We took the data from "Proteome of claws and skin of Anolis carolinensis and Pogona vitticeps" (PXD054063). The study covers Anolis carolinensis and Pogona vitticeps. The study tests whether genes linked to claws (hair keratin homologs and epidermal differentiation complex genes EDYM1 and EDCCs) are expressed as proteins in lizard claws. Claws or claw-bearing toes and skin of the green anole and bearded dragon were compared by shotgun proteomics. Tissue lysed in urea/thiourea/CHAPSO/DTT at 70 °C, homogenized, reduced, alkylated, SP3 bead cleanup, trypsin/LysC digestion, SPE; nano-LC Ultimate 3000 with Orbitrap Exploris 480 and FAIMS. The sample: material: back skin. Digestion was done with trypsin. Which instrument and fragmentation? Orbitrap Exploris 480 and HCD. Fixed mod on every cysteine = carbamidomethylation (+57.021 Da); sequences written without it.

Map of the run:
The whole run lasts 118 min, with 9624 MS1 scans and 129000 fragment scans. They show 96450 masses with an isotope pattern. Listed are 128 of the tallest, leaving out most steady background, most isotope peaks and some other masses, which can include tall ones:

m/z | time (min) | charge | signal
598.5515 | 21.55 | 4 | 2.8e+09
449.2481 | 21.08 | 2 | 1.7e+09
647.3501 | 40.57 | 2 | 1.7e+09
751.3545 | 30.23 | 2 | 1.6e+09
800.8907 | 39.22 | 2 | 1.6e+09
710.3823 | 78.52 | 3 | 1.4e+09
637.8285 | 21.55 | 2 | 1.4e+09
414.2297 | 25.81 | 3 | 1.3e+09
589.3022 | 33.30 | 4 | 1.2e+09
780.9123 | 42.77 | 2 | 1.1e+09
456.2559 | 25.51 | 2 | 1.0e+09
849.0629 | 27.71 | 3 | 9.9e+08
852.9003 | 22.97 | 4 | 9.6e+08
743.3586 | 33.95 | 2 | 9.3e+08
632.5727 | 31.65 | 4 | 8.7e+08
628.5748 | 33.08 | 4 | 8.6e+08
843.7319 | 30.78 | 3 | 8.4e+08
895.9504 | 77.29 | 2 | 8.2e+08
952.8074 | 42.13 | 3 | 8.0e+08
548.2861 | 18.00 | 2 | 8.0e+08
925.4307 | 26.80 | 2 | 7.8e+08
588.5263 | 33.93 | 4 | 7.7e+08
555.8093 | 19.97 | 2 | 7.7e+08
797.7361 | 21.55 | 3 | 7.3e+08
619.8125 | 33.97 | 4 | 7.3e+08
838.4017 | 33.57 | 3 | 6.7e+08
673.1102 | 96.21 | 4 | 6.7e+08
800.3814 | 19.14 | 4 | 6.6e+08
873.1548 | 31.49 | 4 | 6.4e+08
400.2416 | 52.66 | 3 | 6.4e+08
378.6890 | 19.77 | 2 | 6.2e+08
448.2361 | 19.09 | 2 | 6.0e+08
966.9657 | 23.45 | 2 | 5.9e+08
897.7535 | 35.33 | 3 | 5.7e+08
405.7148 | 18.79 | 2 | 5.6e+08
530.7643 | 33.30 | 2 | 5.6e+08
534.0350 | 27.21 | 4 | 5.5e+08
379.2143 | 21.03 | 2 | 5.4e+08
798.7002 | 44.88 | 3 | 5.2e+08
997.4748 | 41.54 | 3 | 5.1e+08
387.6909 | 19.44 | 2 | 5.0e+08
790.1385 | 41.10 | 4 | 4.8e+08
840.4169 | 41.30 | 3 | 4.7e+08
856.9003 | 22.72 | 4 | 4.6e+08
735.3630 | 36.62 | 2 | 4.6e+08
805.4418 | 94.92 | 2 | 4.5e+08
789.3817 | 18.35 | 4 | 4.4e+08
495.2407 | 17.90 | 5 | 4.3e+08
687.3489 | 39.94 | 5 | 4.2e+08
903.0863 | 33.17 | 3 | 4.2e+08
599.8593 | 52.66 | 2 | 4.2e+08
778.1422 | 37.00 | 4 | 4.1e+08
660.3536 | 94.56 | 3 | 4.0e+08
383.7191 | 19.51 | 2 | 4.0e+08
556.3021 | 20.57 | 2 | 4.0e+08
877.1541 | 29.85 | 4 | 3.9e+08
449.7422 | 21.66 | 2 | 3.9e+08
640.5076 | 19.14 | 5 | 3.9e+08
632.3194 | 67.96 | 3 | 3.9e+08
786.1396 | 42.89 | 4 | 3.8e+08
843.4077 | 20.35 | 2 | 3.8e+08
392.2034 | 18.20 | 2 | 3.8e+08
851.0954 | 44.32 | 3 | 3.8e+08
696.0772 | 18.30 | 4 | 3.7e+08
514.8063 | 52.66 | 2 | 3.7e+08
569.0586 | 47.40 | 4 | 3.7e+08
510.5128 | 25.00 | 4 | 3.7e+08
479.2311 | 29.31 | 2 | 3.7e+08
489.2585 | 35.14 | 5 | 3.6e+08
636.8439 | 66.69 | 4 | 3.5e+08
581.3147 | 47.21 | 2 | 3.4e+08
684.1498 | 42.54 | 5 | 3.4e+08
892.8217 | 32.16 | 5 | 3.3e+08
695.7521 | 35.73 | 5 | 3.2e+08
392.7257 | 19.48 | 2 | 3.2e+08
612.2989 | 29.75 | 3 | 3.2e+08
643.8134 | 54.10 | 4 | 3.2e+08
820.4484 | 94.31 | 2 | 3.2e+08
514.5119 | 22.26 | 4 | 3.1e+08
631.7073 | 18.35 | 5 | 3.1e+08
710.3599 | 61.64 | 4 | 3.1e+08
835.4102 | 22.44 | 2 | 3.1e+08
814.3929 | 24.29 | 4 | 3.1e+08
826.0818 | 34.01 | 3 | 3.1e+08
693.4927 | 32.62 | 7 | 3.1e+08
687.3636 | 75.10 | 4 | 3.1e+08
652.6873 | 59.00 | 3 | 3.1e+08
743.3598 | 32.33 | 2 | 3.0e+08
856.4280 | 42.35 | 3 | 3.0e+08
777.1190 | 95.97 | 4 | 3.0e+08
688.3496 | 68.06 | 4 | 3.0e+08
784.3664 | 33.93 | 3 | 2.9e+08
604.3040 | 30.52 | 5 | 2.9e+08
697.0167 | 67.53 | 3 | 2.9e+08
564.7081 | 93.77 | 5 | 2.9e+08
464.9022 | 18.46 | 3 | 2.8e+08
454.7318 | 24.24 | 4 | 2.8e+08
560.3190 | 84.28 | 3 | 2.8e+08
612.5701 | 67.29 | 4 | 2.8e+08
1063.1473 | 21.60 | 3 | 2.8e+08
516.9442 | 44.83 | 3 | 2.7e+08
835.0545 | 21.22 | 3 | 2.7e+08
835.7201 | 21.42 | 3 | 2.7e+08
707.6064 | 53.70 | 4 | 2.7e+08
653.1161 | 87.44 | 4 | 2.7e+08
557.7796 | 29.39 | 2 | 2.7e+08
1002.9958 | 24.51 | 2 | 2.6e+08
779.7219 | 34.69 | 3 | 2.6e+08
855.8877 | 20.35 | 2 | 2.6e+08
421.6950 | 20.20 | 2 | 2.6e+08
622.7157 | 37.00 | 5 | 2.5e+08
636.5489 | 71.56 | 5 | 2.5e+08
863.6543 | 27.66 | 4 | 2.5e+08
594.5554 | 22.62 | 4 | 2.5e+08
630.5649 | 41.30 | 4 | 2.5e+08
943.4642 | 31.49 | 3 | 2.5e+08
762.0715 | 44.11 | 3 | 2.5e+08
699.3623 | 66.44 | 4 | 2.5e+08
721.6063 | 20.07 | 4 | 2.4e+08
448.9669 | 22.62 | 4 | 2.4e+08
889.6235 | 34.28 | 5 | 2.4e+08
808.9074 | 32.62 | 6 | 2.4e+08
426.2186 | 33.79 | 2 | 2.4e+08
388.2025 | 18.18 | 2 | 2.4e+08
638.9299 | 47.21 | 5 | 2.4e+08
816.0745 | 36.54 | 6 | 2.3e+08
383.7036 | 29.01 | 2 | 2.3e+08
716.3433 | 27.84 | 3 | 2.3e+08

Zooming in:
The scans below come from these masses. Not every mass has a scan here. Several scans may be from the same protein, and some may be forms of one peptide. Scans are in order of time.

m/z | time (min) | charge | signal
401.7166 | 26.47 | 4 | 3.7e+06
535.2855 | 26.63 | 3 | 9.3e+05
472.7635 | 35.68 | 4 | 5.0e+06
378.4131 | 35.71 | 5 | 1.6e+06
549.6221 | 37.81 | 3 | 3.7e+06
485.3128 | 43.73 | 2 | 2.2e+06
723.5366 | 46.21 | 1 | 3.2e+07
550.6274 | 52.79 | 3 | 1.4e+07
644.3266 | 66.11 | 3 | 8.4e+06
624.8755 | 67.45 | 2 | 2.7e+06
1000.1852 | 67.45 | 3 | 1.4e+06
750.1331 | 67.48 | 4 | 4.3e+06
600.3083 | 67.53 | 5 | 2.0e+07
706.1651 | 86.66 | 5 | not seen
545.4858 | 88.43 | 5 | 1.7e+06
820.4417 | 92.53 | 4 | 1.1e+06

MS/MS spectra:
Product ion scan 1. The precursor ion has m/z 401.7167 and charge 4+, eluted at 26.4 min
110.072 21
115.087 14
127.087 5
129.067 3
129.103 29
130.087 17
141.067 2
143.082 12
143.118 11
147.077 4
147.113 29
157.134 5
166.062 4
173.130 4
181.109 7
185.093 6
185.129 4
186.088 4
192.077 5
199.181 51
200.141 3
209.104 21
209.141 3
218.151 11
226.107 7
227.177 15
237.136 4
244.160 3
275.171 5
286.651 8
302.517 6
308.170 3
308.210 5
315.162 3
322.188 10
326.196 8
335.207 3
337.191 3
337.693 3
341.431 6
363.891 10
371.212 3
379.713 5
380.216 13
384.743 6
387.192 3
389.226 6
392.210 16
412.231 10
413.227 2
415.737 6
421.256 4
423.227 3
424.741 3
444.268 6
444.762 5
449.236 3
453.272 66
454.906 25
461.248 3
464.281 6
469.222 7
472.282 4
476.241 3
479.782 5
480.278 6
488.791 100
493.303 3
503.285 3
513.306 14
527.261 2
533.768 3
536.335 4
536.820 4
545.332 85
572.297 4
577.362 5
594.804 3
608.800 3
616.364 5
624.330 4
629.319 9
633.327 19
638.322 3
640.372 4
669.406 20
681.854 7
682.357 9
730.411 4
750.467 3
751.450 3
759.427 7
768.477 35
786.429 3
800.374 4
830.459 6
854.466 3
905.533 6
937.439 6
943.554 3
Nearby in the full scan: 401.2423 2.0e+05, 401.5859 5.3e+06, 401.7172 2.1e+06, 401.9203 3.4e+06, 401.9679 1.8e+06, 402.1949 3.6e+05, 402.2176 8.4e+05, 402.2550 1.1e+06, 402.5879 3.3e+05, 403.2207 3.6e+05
Match: AAVPSIKHCLDHGAK
Confidence in the match: confident
Source protein: Phosphoglycerate kinase (PGK1, A0A6J0SUG5)
Fragment annotation: y1-H2O at 129.103, y1 at 147.113, y12+++ at 454.906, immonium H at 110.072, y11++ at 633.327, y1-NH3 at 130.087, a2 at 115.087, b2 at 143.082, y2 at 218.151, y4 at 412.231, y12++ isotope at 682.357, y12++ at 681.854, y8++ at 469.222, y8 at 937.439, y12++++ at 341.431, y3 at 275.171, y7 at 800.374, y2-H2O at 200.141, y5 at 527.261
Likely interfering peptide: ILAHVRPPTAK, 3+, precursor 401.58. Ions: b2 at 227.177, y5 at 513.306, y6 at 669.406, y7 at 768.477, y8 at 905.533

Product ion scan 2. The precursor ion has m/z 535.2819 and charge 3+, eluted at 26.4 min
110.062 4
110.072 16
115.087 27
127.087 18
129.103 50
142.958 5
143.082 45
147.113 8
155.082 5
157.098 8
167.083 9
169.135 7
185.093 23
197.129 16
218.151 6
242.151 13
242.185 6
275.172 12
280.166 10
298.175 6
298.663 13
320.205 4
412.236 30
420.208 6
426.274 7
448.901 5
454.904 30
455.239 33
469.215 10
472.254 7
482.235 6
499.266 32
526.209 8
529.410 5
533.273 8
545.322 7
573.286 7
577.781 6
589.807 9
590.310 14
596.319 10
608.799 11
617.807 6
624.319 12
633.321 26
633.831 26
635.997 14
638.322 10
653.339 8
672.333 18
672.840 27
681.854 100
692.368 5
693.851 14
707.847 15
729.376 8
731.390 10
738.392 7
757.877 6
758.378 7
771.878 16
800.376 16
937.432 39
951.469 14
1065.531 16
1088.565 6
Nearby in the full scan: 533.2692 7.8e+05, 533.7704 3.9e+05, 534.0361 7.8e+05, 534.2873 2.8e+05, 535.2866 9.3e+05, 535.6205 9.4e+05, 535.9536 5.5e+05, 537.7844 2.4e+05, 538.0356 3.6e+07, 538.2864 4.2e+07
Same neutral mass as scan 1, at another charge and at about the same time. Recurring here: scan 1's y3, y4, y7, y8, y8++, y11++, y12++ and y12+++.
Match: AAVPSIKHCLDHGAK
Confidence in the match: fairly confident
Source protein: Phosphoglycerate kinase (PGK1, A0A6J0SUG5)
Fragment annotation: y12++ at 681.854, y1-H2O at 129.103, b2 at 143.082, y8 at 937.432, y12+++ isotope at 455.239, y4 at 412.236, y12+++ at 454.904, y12-H2O++ at 672.840, a2 at 115.087, y11++ at 633.321, internal PS at 185.093, immonium H at 110.072, y7 at 800.376, y9 at 1065.531, internal VP at 197.129, b13++ at 693.851, b3 at 242.151, y11-H2O++ at 624.319, y3 at 275.172, internal PSI-H2O at 280.166, y13++ at 731.390, y8++ at 469.215, y10++ at 589.807, internal PS-H2O at 167.083, b14++ at 729.376, y9++ at 533.273, internal HCLD at 526.209, internal PS-CO at 157.098, y1 at 147.113, internal VP-CO at 169.135, internal PSIK at 426.274, internal PSI at 298.175, internal IK at 242.185, y2 at 218.151

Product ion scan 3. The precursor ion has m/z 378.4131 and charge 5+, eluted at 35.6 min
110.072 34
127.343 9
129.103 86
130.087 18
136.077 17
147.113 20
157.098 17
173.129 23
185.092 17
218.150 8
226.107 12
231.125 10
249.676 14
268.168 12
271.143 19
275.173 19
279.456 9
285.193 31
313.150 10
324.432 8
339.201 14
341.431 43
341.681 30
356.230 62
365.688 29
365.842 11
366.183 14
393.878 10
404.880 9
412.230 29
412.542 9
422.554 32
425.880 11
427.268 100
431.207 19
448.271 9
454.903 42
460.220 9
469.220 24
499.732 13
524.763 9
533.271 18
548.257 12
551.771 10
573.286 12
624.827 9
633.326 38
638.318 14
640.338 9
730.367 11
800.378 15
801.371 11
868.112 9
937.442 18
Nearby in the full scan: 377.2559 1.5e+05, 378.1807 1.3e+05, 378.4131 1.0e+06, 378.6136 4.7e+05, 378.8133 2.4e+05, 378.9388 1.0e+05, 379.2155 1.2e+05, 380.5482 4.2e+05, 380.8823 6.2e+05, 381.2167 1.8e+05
Relative to scan 1, the neutral mass is about 284.19 Da heavier. Shared peaks include that scan's y2, y3, y4, y7, y8, y8++, y11++ and y12+++. Shifted by that mass: scan 1's b2 to 427.268 (b4 here).
Match: (+43.01)-IKAAVPSIKHCLDHGAK
Confidence in the match: leaning
Alternatives: IK(+43.01)AAVPSIKHCLDHGAK, doubtful
Same sequence; the site is what is uncertain.
Source protein: Phosphoglycerate kinase (PGK1, A0A6J0SUG5)
Fragment annotation (best match): b4 at 427.268, a1 at 129.103, b3 at 356.230, y12+++ at 454.903, y11++ at 633.326, immonium H at 110.072, y11+++ at 422.554, b2 at 285.193, y4 at 412.230, y8++ at 469.220, y1 at 147.113, y3 at 275.173, y8 at 937.442, y9++ at 533.271, y1-NH3 at 130.087, b1 at 157.098, internal PS at 185.092, y7 at 800.378, b3-NH3 at 339.201, b2-NH3 at 268.168, y8+++ at 313.150, y6 at 640.338, y8-H2O++ at 460.220, y2 at 218.150

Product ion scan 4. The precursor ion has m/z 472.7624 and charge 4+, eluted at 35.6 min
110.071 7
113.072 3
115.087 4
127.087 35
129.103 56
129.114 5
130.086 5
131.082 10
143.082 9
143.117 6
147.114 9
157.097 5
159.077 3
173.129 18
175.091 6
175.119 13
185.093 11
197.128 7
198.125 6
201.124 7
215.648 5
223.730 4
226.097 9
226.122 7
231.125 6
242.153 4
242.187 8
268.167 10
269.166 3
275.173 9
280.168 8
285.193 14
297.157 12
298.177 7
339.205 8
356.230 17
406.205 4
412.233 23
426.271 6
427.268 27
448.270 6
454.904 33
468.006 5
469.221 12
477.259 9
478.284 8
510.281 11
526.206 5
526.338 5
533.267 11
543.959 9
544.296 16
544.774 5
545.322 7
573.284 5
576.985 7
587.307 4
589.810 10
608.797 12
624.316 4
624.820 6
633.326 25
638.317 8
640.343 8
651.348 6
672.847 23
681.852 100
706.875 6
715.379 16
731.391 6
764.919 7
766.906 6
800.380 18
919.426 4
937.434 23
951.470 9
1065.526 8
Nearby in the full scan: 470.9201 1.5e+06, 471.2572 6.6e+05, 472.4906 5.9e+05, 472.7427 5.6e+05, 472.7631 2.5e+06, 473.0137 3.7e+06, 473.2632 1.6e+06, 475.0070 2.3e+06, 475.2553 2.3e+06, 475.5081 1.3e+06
Compared with scan 1, the neutral mass is about 284.18 Da heavier. Recurring here: that scan's y3, y4, y7, y8, y8++, y11++, y12++ and y12+++. Shifted by that mass: that scan's b2 to 427.268 (b4 here).
Match: IK(+43.01)AAVPSIKHCLDHGAK
Confidence in the match: leaning
Alternatives: (+43.01)-IKAAVPSIKHCLDHGAK, doubtful
Same sequence; the site is what is uncertain.
Source protein: Phosphoglycerate kinase (PGK1, A0A6J0SUG5)
Fragment annotation (best match): y12++ at 681.852, y1-H2O at 129.103, y12+++ at 454.904, b4 at 427.268, y11++ at 633.326, y8 at 937.434, y4 at 412.233, y12-H2O++ at 672.847, y7 at 800.380, b3 at 356.230, b2 at 285.193, y8++ at 469.221, y9++ at 533.267, internal PS at 185.093, y10++ at 589.810, b2-NH3 at 268.167, internal AA at 143.082, y1 at 147.114, y3 at 275.173, internal IK at 242.187, b3-NH3 at 339.205, y6 at 640.343, internal PSI-H2O at 280.168, y9 at 1065.526, immonium H at 110.071, y2-NH3 at 201.124, internal PSI at 298.177, internal VP at 197.128, y13++ at 731.391, internal PSIK at 426.271, y11-NH3++ at 624.820, y14++ at 766.906, internal HCLD at 526.206, internal PS-CO at 157.097, y1-NH3 at 130.086, b5 at 526.338, y11-H2O++ at 624.316, y8-H2O at 919.426, internal AAV at 242.153, internal AA-CO at 115.087

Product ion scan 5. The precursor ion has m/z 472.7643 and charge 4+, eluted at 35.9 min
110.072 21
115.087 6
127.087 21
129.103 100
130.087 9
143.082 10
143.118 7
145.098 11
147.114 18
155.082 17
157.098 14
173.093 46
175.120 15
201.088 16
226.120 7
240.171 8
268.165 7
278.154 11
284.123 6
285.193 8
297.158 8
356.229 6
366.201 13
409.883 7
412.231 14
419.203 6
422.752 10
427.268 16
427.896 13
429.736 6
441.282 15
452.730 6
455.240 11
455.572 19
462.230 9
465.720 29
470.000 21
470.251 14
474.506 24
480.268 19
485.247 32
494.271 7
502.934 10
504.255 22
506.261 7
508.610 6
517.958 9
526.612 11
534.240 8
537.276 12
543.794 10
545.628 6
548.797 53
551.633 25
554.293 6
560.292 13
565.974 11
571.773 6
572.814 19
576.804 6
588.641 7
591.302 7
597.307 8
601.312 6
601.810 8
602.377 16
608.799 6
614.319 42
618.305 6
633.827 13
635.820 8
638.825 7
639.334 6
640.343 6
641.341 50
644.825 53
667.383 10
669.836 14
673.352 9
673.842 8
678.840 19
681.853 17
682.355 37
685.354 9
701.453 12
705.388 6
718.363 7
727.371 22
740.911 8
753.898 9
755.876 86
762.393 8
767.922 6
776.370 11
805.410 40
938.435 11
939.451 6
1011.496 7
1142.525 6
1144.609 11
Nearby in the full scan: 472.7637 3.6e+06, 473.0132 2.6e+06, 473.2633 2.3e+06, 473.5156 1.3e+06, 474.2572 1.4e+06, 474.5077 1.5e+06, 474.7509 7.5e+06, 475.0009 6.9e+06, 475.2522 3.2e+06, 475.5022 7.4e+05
Match: IK(+43.01)AAVPSIKHCLDHGAK
Confidence in the match: tentative
Alternatives: (+43.01)-IKAAVPSIKHCLDHGAK, doubtful
Same sequence; the site is what is uncertain.
Source protein: Phosphoglycerate kinase (PGK1, A0A6J0SUG5), if the peptide is right
Fragment annotation (best match): y1-H2O at 129.103, immonium H at 110.072, y1 at 147.114, y12++ at 681.853, b4 at 427.268, y4 at 412.231, y1-NH3 at 130.087, b2 at 285.193, b2-NH3 at 268.165, y6 at 640.343, b3 at 356.229

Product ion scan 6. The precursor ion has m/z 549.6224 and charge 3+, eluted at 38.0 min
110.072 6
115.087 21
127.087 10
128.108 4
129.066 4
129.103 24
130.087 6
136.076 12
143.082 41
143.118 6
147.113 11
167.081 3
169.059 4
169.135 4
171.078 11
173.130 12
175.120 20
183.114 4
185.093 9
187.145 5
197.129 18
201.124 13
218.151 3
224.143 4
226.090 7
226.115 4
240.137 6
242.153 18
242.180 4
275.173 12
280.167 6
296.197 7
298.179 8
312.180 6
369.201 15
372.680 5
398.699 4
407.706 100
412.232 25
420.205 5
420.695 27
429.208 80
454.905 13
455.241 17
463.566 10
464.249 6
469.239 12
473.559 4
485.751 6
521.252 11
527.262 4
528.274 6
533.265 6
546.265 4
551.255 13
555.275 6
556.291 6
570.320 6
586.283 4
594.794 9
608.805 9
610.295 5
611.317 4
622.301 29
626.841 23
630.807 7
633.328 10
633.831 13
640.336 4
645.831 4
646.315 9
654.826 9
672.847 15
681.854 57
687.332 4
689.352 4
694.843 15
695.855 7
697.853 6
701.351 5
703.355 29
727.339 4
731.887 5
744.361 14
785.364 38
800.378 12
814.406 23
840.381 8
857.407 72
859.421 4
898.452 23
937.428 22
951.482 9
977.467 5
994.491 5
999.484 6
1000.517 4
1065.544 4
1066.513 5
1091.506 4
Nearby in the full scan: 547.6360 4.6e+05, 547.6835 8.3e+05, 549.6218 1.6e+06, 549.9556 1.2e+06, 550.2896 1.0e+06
Match: unidentified

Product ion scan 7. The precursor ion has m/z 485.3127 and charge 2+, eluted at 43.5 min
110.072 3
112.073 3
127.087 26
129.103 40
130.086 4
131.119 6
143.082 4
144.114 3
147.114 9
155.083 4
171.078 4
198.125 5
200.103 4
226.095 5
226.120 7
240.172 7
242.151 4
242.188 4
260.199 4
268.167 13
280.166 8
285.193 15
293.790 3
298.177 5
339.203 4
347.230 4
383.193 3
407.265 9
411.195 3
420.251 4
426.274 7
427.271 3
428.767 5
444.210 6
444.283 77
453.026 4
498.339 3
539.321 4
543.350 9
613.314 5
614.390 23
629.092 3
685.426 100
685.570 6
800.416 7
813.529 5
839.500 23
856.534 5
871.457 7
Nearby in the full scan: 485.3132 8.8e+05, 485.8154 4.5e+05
Match: IK(+43.01)AAVPSIK
Confidence in the match: fairly confident
Source protein: Phosphoglycerate kinase (PGK1, A0A6J0SUG5)
Fragment annotation: y7 at 685.426, y4 at 444.283, y1-H2O at 129.103, y6 at 614.390, y8-NH3 at 839.500, b2 at 285.193, b2-NH3 at 268.167, y5 at 543.350, y1 at 147.114, internal PSI-H2O at 280.166, y4-H2O at 426.274, internal PSI at 298.177, y8 at 856.534, y8++ at 428.767, y3 at 347.230, y2-H2O at 242.188, y2 at 260.199, internal AAV at 242.151, y1-NH3 at 130.086, y8-NH3++ at 420.251, b3-NH3 at 339.203, internal AA at 143.082, b4 at 427.271

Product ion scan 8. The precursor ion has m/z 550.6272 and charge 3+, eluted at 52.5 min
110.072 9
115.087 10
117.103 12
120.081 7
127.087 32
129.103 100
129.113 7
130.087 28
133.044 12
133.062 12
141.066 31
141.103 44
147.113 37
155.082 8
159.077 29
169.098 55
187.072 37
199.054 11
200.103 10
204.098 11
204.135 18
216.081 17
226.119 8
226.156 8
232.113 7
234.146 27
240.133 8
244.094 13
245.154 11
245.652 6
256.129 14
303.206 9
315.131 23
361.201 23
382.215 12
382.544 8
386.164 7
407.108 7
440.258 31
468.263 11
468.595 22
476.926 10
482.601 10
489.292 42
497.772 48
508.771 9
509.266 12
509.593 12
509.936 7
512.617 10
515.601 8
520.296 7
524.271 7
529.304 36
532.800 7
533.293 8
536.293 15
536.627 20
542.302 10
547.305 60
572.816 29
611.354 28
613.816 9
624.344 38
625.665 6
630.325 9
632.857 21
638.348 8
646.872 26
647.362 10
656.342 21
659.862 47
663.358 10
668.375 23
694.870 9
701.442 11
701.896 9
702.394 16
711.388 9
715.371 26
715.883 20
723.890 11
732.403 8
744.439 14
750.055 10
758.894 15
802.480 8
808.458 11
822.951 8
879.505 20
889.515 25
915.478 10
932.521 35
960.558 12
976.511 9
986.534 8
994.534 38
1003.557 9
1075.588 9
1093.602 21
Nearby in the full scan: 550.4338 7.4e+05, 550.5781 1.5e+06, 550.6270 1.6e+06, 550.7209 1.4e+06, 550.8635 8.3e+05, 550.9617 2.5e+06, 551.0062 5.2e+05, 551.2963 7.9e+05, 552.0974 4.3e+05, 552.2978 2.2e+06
Match: ADQAK(+43.01)VDAFRASLSK
Confidence in the match: fairly confident
Source protein: Phosphoglycerate kinase (PGK1, A0A6J0SUG5)
Fragment annotation: y1-H2O at 129.103, y10++ at 547.305, y9++ at 497.772, y12-NH3++ at 659.862, y11-NH3++ at 624.344, y9 at 994.534, b2 at 187.072, y1 at 147.113, y8++ at 440.258, a2 at 159.077, y1-NH3 at 130.087, y2 at 234.146, y12++ at 668.375, b3 at 315.131, y11++ at 632.857, y10 at 1093.602, b6 at 656.342, y8 at 879.505, y13-NH3++ at 723.890, y10-H2O at 1075.588, y13++ at 732.403, b4 at 386.164, immonium F at 120.081, immonium R at 129.113

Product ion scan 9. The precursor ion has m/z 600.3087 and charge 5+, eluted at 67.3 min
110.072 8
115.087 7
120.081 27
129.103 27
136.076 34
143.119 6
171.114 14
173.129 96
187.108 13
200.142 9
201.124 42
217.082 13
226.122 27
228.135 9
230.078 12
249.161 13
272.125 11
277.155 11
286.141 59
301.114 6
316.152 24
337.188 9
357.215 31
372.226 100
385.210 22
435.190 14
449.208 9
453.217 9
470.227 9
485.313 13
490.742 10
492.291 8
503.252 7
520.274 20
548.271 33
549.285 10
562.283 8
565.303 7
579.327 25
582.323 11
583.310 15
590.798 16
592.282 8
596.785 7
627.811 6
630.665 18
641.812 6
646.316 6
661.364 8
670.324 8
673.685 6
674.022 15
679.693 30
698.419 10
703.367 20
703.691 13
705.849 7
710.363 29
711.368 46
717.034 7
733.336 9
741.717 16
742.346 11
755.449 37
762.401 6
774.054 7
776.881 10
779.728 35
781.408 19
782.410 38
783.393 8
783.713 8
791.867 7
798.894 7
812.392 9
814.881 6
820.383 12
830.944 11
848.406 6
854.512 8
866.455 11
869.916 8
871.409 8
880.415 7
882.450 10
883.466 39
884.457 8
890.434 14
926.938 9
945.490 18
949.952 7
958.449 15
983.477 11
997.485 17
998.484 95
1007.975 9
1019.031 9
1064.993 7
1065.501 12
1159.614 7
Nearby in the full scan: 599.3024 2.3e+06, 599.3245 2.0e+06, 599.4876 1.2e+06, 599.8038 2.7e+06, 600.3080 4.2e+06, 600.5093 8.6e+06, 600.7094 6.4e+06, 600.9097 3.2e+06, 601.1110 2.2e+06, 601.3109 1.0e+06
Match: LGDVYINDAFGTAHRAHSSMVGVNLPQK
Confidence in the match: confident
Source protein: Phosphoglycerate kinase (PGK1, A0A6J0SUG5)
Fragment annotation: y3 at 372.226, b19-NH3++ at 998.484, b3 at 286.141, y7 at 755.449, y22+++ at 779.728, immonium Y at 136.076, b5 at 548.271, a4 at 357.215, y19+++ at 679.693, immonium F at 120.081, y1-H2O at 129.103, internal PQ at 226.122, b4 at 385.210, y20+++ at 703.367, y18++ at 945.490, y18+++ at 630.665, y21+++ at 741.717, internal GDVY at 435.190, b2 at 171.114, b8 at 890.434, y4 at 485.313, internal YI-CO at 249.161, internal ND at 230.078, y5-NH3 at 582.323, internal YI at 277.155, y15++ at 830.944, y16++ at 866.455, internal GDV at 272.125, y6 at 698.419, internal IN-CO at 200.142, y19++ at 1019.031, internal IN at 228.135, immonium H at 110.072, b6 at 661.364, y8 at 854.512, y11 at 1159.614, internal NDA at 301.114, y14++ at 762.401, a2 at 143.119
Likely interfering peptide: SLDTAMSFVAR, 2+, precursor 599.30. Ions: b2 at 201.124, b3 at 316.152, y5 at 579.327, y7 at 781.408, y8 at 882.450, y9 at 997.485

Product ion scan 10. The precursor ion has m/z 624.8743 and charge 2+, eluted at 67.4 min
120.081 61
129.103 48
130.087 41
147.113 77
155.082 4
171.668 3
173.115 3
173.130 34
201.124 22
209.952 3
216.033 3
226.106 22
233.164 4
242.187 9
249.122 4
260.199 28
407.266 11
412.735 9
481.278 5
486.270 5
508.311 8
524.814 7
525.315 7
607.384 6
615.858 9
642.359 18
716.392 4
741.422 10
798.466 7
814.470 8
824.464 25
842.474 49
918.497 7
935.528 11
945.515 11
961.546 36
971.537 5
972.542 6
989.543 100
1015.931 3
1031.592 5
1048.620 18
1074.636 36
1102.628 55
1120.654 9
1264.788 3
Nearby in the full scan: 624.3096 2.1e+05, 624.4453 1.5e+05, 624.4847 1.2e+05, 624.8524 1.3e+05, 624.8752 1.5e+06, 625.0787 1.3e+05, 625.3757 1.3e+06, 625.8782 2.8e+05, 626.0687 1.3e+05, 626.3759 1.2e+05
Match: SLLGRDVTFLK
Confidence in the match: confident
Source protein: Phosphoglycerate kinase (PGK1, A0A6J0SUG5)
Fragment annotation: b9 at 989.543, y1 at 147.113, immonium F at 120.081, b10 at 1102.628, b8 at 842.474, y1-H2O at 129.103, y1-NH3 at 130.087, a9 at 961.546, a10 at 1074.636, a2 at 173.130, y2 at 260.199, b8-H2O at 824.464, b2 at 201.124, b6 at 642.359, y9 at 1048.620, y8 at 935.528, y3 at 407.266, b7 at 741.422, b8-H2O++ at 412.735, y2-H2O at 242.187, y4 at 508.311, y9++ isotope at 525.315, y8-NH3 at 918.497, y9++ at 524.814, y5 at 607.384, y9-NH3 at 1031.592, b9-H2O++ at 486.270, b9-H2O at 971.537, internal TF at 249.122

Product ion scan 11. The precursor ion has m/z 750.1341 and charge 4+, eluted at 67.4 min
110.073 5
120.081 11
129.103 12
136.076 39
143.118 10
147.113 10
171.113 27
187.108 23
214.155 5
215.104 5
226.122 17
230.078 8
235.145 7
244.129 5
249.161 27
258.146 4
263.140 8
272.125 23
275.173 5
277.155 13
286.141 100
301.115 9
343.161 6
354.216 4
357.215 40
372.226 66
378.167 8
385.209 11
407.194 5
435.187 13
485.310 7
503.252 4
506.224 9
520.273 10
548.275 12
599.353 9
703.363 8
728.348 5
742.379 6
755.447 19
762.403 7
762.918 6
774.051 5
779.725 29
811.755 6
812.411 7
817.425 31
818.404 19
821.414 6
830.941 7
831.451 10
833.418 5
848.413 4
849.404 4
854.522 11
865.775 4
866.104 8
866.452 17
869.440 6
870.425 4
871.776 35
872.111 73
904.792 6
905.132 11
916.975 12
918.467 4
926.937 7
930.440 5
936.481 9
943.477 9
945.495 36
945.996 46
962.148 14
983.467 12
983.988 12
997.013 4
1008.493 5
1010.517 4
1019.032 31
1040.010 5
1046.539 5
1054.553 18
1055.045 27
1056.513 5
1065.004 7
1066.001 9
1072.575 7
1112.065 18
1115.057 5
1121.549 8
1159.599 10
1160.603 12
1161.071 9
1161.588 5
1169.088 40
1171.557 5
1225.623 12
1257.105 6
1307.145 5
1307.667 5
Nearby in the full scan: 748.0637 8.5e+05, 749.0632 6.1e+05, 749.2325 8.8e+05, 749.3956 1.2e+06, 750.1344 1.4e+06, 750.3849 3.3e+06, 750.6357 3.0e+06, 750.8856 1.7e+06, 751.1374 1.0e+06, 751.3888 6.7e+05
The same neutral mass as scan 9, at another charge and at about the same time. The peaks in common include that scan's y11, y14++, y15++, y16++, y18++, y19++, y20+++ and y22+++.
Match: LGDVYINDAFGTAHRAHSSMVGVNLPQK
Confidence in the match: confident
Source protein: Phosphoglycerate kinase (PGK1, A0A6J0SUG5)
Fragment annotation: b3 at 286.141, y24+++ isotope at 872.111, y3 at 372.226, y18++ isotope at 945.996, y22++ at 1169.088, a4 at 357.215, immonium Y at 136.076, y18++ at 945.495, y24+++ at 871.776, y23+++ at 817.425, y19++ at 1019.032, y22+++ at 779.725, internal YI-CO at 249.161, b2 at 171.113, y20++ isotope at 1055.045, internal GDV at 272.125, internal DV-CO at 187.108, y7 at 755.447, y21++ at 1112.065, y20++ at 1054.553, y16++ at 866.452, y27+++ at 962.148, internal YI at 277.155, internal GDVY at 435.187, y23++ at 1225.623, y11 isotope at 1160.603, y1-H2O at 129.103, b5 at 548.275, y17++ at 916.975, immonium F at 120.081, y25+++ isotope at 905.132, y8 at 854.522, b4 at 385.209, a2 at 143.118, y1 at 147.113, y11 at 1159.599, y5 at 599.353, y18-H2O++ at 936.481, internal YIND at 506.224, internal NDA at 301.115, y20+++ at 703.363, internal VY at 263.140, internal ND at 230.078, internal DVY at 378.167, y14++ at 762.403, internal VY-CO at 235.145, y15++ at 830.941, y4 at 485.310, y10 at 1072.575, internal IND at 343.161, y25+++ at 904.792, b24++ at 1257.105, internal DV at 215.104, y2 at 275.173, immonium H at 110.073, y24++ at 1307.145, y19-NH3++ at 1010.517, y3-H2O at 354.216, a3 at 258.146

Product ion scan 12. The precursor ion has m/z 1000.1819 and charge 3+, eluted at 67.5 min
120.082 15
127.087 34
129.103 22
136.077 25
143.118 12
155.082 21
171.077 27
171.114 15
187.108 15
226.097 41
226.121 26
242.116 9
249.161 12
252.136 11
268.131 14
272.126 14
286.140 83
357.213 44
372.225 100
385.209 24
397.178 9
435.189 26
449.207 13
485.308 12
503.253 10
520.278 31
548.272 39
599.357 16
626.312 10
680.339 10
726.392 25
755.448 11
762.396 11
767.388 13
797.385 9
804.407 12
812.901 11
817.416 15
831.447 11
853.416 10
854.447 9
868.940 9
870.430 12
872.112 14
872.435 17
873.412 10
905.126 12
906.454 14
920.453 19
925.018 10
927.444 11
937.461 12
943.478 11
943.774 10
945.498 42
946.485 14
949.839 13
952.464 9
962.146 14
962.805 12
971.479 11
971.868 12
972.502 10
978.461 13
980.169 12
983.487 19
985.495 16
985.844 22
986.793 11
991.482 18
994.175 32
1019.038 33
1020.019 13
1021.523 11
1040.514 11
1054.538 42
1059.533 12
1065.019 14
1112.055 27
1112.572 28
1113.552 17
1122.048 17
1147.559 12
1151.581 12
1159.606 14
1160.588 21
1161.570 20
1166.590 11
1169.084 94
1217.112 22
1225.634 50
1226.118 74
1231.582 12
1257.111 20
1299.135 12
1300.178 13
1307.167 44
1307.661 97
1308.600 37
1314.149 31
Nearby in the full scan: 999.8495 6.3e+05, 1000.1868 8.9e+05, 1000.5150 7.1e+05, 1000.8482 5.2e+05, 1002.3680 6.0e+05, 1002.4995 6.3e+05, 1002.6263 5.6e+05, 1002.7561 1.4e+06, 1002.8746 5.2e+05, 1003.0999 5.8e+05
Match: LGDVYINDAFGTAHRAHSSMVGVNLPQK as its M+1 isotope
Confidence in the match: confident
Source protein: Phosphoglycerate kinase (PGK1, A0A6J0SUG5)
Fragment annotation: y3 at 372.225, y24++ isotope at 1307.661, y22++ at 1169.084, b3 at 286.140, y23++ at 1225.634, a4 at 357.213, y24++ at 1307.167, y20++ at 1054.538, y18++ at 945.498, b5 at 548.272, y19++ at 1019.038, precursor-NH3+++ at 994.175, a5 at 520.278, y21++ at 1112.055, internal GDVY at 435.189, internal PQ at 226.121, immonium Y at 136.077, b4 at 385.209, y23-NH3++ at 1217.112, y1-H2O at 129.103, y22-NH3++ at 1160.588, b24++ at 1257.111, b21++ at 1122.048, y5 at 599.357, immonium F at 120.082, b2 at 171.114, internal GDV at 272.126, b3-H2O at 268.131, y11 at 1159.606, y27+++ at 962.146, y4 at 485.308, a2 at 143.118, b11-H2O at 1147.559, y14++ at 762.396, y7 at 755.448, b8-NH3 at 873.412

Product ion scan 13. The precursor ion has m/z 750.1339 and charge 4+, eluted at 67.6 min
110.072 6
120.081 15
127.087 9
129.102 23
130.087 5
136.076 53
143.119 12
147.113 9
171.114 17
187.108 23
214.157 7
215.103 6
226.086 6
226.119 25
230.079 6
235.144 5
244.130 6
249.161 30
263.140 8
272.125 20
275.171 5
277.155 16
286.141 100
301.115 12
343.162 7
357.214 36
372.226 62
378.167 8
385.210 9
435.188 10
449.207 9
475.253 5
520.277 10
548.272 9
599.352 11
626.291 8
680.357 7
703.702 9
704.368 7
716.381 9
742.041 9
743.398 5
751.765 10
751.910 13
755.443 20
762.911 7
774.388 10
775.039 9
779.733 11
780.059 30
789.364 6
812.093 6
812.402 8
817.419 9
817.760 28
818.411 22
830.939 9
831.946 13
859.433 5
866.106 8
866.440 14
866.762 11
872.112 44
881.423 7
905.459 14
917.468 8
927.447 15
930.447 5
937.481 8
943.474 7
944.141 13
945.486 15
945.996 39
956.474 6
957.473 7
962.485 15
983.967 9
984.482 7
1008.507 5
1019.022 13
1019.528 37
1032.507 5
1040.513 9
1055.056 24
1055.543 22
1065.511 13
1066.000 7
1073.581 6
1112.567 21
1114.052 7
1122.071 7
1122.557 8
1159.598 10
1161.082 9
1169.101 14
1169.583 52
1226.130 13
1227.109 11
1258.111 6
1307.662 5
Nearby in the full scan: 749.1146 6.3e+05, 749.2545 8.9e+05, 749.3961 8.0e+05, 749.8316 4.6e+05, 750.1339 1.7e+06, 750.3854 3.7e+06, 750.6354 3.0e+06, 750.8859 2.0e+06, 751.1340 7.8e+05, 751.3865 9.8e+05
Same neutral mass as scan 9, in a different charge state and at about the same time. The peaks in common include scan 9's b5, y3, y7, y11, y15++, y18++, y19++ and y22+++.
Match: LGDVYINDAFGTAHRAHSSMVGVNLPQK
Confidence in the match: confident
Source protein: Phosphoglycerate kinase (PGK1, A0A6J0SUG5)
Fragment annotation: b3 at 286.141, y3 at 372.226, immonium Y at 136.076, a4 at 357.214, y1-H2O at 129.102, y10-NH3 at 1055.543, y7 at 755.443, internal GDV at 272.125, b2 at 171.114, y18++ at 945.486, immonium F at 120.081, y22++ at 1169.101, y19++ at 1019.022, a2 at 143.119, internal NDA at 301.115, y5 at 599.352, y22+++ at 779.733, y11 at 1159.598, internal GDVY at 435.188, a5 at 520.277, b4 at 385.210, b5 at 548.272, y1 at 147.113, y23+++ at 817.419, y15++ at 830.939, internal DVY at 378.167, internal IND at 343.162, immonium H at 110.072, y1-NH3 at 130.087, y2 at 275.171

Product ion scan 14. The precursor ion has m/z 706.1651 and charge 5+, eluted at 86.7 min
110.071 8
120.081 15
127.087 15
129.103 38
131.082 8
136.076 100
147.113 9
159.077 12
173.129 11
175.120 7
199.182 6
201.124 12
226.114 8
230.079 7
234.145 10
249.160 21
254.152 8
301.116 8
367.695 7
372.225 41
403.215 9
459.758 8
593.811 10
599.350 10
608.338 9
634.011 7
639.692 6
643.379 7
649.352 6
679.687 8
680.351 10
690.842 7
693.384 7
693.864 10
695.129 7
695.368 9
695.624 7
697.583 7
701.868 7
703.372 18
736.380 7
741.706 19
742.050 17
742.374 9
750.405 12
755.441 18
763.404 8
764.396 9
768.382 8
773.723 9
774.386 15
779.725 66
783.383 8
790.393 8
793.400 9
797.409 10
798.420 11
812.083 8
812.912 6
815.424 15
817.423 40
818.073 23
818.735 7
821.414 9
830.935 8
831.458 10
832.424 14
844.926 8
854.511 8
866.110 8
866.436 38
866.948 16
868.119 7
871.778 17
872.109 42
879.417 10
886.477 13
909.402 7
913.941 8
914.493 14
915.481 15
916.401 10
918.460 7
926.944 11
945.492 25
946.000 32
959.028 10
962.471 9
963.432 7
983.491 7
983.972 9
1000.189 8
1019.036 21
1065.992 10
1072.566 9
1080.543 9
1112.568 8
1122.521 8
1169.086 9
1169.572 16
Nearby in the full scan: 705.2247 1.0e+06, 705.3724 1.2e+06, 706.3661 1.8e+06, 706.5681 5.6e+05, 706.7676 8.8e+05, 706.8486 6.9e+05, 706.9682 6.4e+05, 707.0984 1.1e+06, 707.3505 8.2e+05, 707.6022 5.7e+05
Relative to scan 11, the neutral mass is about 529.28 Da heavier. The peaks in common include scan 11's y15++, y18++, y19++, y20+++, y22++, y22+++, y23+++ and y24+++. Moved by the same mass: scan 11's b3 to 815.424 (b8 here), b4 to 914.493 (b9 here).
Match: ASLSK(+43.01)LGDVYINDAFGTAHRAHSSMVGVNLPQK
Confidence in the match: leaning
Source protein: Phosphoglycerate kinase (PGK1, A0A6J0SUG5), if the peptide is right
Fragment annotation: immonium Y at 136.076, y22+++ at 779.725, y24+++ isotope at 872.109, y3 at 372.225, y23+++ at 817.423, y1-H2O at 129.103, y18++ isotope at 946.000, y18++ at 945.492, y19++ at 1019.036, y21+++ at 741.706, y20+++ at 703.372, y7 at 755.441, y24+++ at 871.778, b8 at 815.424, immonium F at 120.081, b9 at 914.493, b2 at 159.077, y5 at 599.350, b8-H2O at 797.409, y22++ at 1169.086, b20++ at 1080.543, y10 at 1072.566, y1 at 147.113, a2 at 131.082, immonium H at 110.071, y19+++ at 679.687, y15++ at 830.935, internal NDA at 301.116, y8 at 854.511, b3-H2O at 254.152, b6 at 643.379

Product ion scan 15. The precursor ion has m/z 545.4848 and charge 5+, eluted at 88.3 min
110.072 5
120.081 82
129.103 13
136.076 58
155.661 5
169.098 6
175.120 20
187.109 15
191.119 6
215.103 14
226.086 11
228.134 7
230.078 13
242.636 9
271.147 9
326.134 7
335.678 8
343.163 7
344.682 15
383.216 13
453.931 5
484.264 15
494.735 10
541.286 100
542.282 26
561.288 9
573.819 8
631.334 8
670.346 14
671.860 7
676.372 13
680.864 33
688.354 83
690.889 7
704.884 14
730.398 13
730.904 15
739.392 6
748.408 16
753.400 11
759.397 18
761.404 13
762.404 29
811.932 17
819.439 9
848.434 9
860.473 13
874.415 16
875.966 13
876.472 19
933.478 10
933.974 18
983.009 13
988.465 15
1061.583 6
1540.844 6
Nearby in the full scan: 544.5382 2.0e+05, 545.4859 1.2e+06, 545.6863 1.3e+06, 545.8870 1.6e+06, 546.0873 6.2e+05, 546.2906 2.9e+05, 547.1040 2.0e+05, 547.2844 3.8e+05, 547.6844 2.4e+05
Match: VDAFRASLSKLGDVYINDAFGTAHR
Confidence in the match: confident
Source protein: Phosphoglycerate kinase (PGK1, A0A6J0SUG5)
Fragment annotation: y5 at 541.286, y6 at 688.354, immonium F at 120.081, immonium Y at 136.076, b13++ at 680.864, y1 at 175.120, y7 at 759.397, b15++ at 811.932, y8 at 874.415, a2 at 187.109, y4 at 484.264, b14++ isotope at 730.904, y6++ at 344.682, y9 at 988.465, y6-H2O at 670.346, b2 at 215.103, b14++ at 730.398, internal ND at 230.078, b18++ at 983.009, y3 at 383.216, b8 at 860.473, y9++ at 494.735, y4++ at 242.636, y5++ at 271.147, y6-H2O++ at 335.678, b13-H2O++ at 671.860, internal IN at 228.134, internal IND at 343.163, immonium H at 110.072

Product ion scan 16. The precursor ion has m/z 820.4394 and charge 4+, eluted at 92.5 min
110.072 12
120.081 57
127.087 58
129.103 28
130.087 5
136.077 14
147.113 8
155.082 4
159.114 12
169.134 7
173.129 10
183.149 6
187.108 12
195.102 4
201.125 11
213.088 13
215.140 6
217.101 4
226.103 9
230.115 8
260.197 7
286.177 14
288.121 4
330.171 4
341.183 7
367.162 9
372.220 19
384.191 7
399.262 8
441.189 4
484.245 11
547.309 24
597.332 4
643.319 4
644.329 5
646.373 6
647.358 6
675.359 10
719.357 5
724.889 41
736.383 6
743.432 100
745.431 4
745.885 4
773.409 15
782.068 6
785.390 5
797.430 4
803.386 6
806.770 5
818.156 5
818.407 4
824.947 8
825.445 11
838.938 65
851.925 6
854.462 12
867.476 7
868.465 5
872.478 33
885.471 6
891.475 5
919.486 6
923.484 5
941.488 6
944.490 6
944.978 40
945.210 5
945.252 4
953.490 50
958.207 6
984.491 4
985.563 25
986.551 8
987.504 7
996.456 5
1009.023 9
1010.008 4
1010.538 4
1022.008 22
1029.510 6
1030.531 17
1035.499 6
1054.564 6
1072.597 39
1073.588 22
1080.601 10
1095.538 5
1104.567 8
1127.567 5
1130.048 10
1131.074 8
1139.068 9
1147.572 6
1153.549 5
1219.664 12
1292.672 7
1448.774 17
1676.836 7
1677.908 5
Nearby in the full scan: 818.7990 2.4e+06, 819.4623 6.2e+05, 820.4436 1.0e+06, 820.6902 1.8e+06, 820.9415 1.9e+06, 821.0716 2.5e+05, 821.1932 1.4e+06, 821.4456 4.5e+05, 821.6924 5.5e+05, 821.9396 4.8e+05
Match: unidentified

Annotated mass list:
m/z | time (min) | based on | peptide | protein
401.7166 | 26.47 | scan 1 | AAVPSIKHCLDHGAK | PGK1
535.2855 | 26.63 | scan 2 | AAVPSIKHCLDHGAK | PGK1
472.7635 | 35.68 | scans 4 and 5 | IK(+43.01)AAVPSIKHCLDHGAK (site uncertain) | PGK1
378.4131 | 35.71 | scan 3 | (+43.01)-IKAAVPSIKHCLDHGAK (site uncertain) | PGK1
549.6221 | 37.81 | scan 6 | unassigned | -
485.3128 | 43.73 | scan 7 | IK(+43.01)AAVPSIK | PGK1
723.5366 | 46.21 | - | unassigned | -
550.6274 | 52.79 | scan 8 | ADQAK(+43.01)VDAFRASLSK | PGK1
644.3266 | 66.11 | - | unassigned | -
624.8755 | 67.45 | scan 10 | SLLGRDVTFLK | PGK1
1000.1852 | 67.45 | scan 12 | LGDVYINDAFGTAHRAHSSMVGVNLPQK as its M+1 isotope | PGK1
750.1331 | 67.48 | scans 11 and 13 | LGDVYINDAFGTAHRAHSSMVGVNLPQK | PGK1
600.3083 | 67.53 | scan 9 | LGDVYINDAFGTAHRAHSSMVGVNLPQK | PGK1
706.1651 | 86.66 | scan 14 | ASLSK(+43.01)LGDVYINDAFGTAHRAHSSMVGVNLPQK (uncertain) | PGK1, if the peptide is right
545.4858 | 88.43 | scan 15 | VDAFRASLSKLGDVYINDAFGTAHR | PGK1
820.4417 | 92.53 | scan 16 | unassigned | -

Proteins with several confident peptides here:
- Scans 1, 2, 3, 4, 7, 8, 9, 10, 11, 12, 13 and 15: 7 peptides of Phosphoglycerate kinase (PGK1, A0A6J0SUG5). These scans cover residues 40-56, 87-97 and 142-184 of its 417 residues. Scans 5 and 14 may belong here too.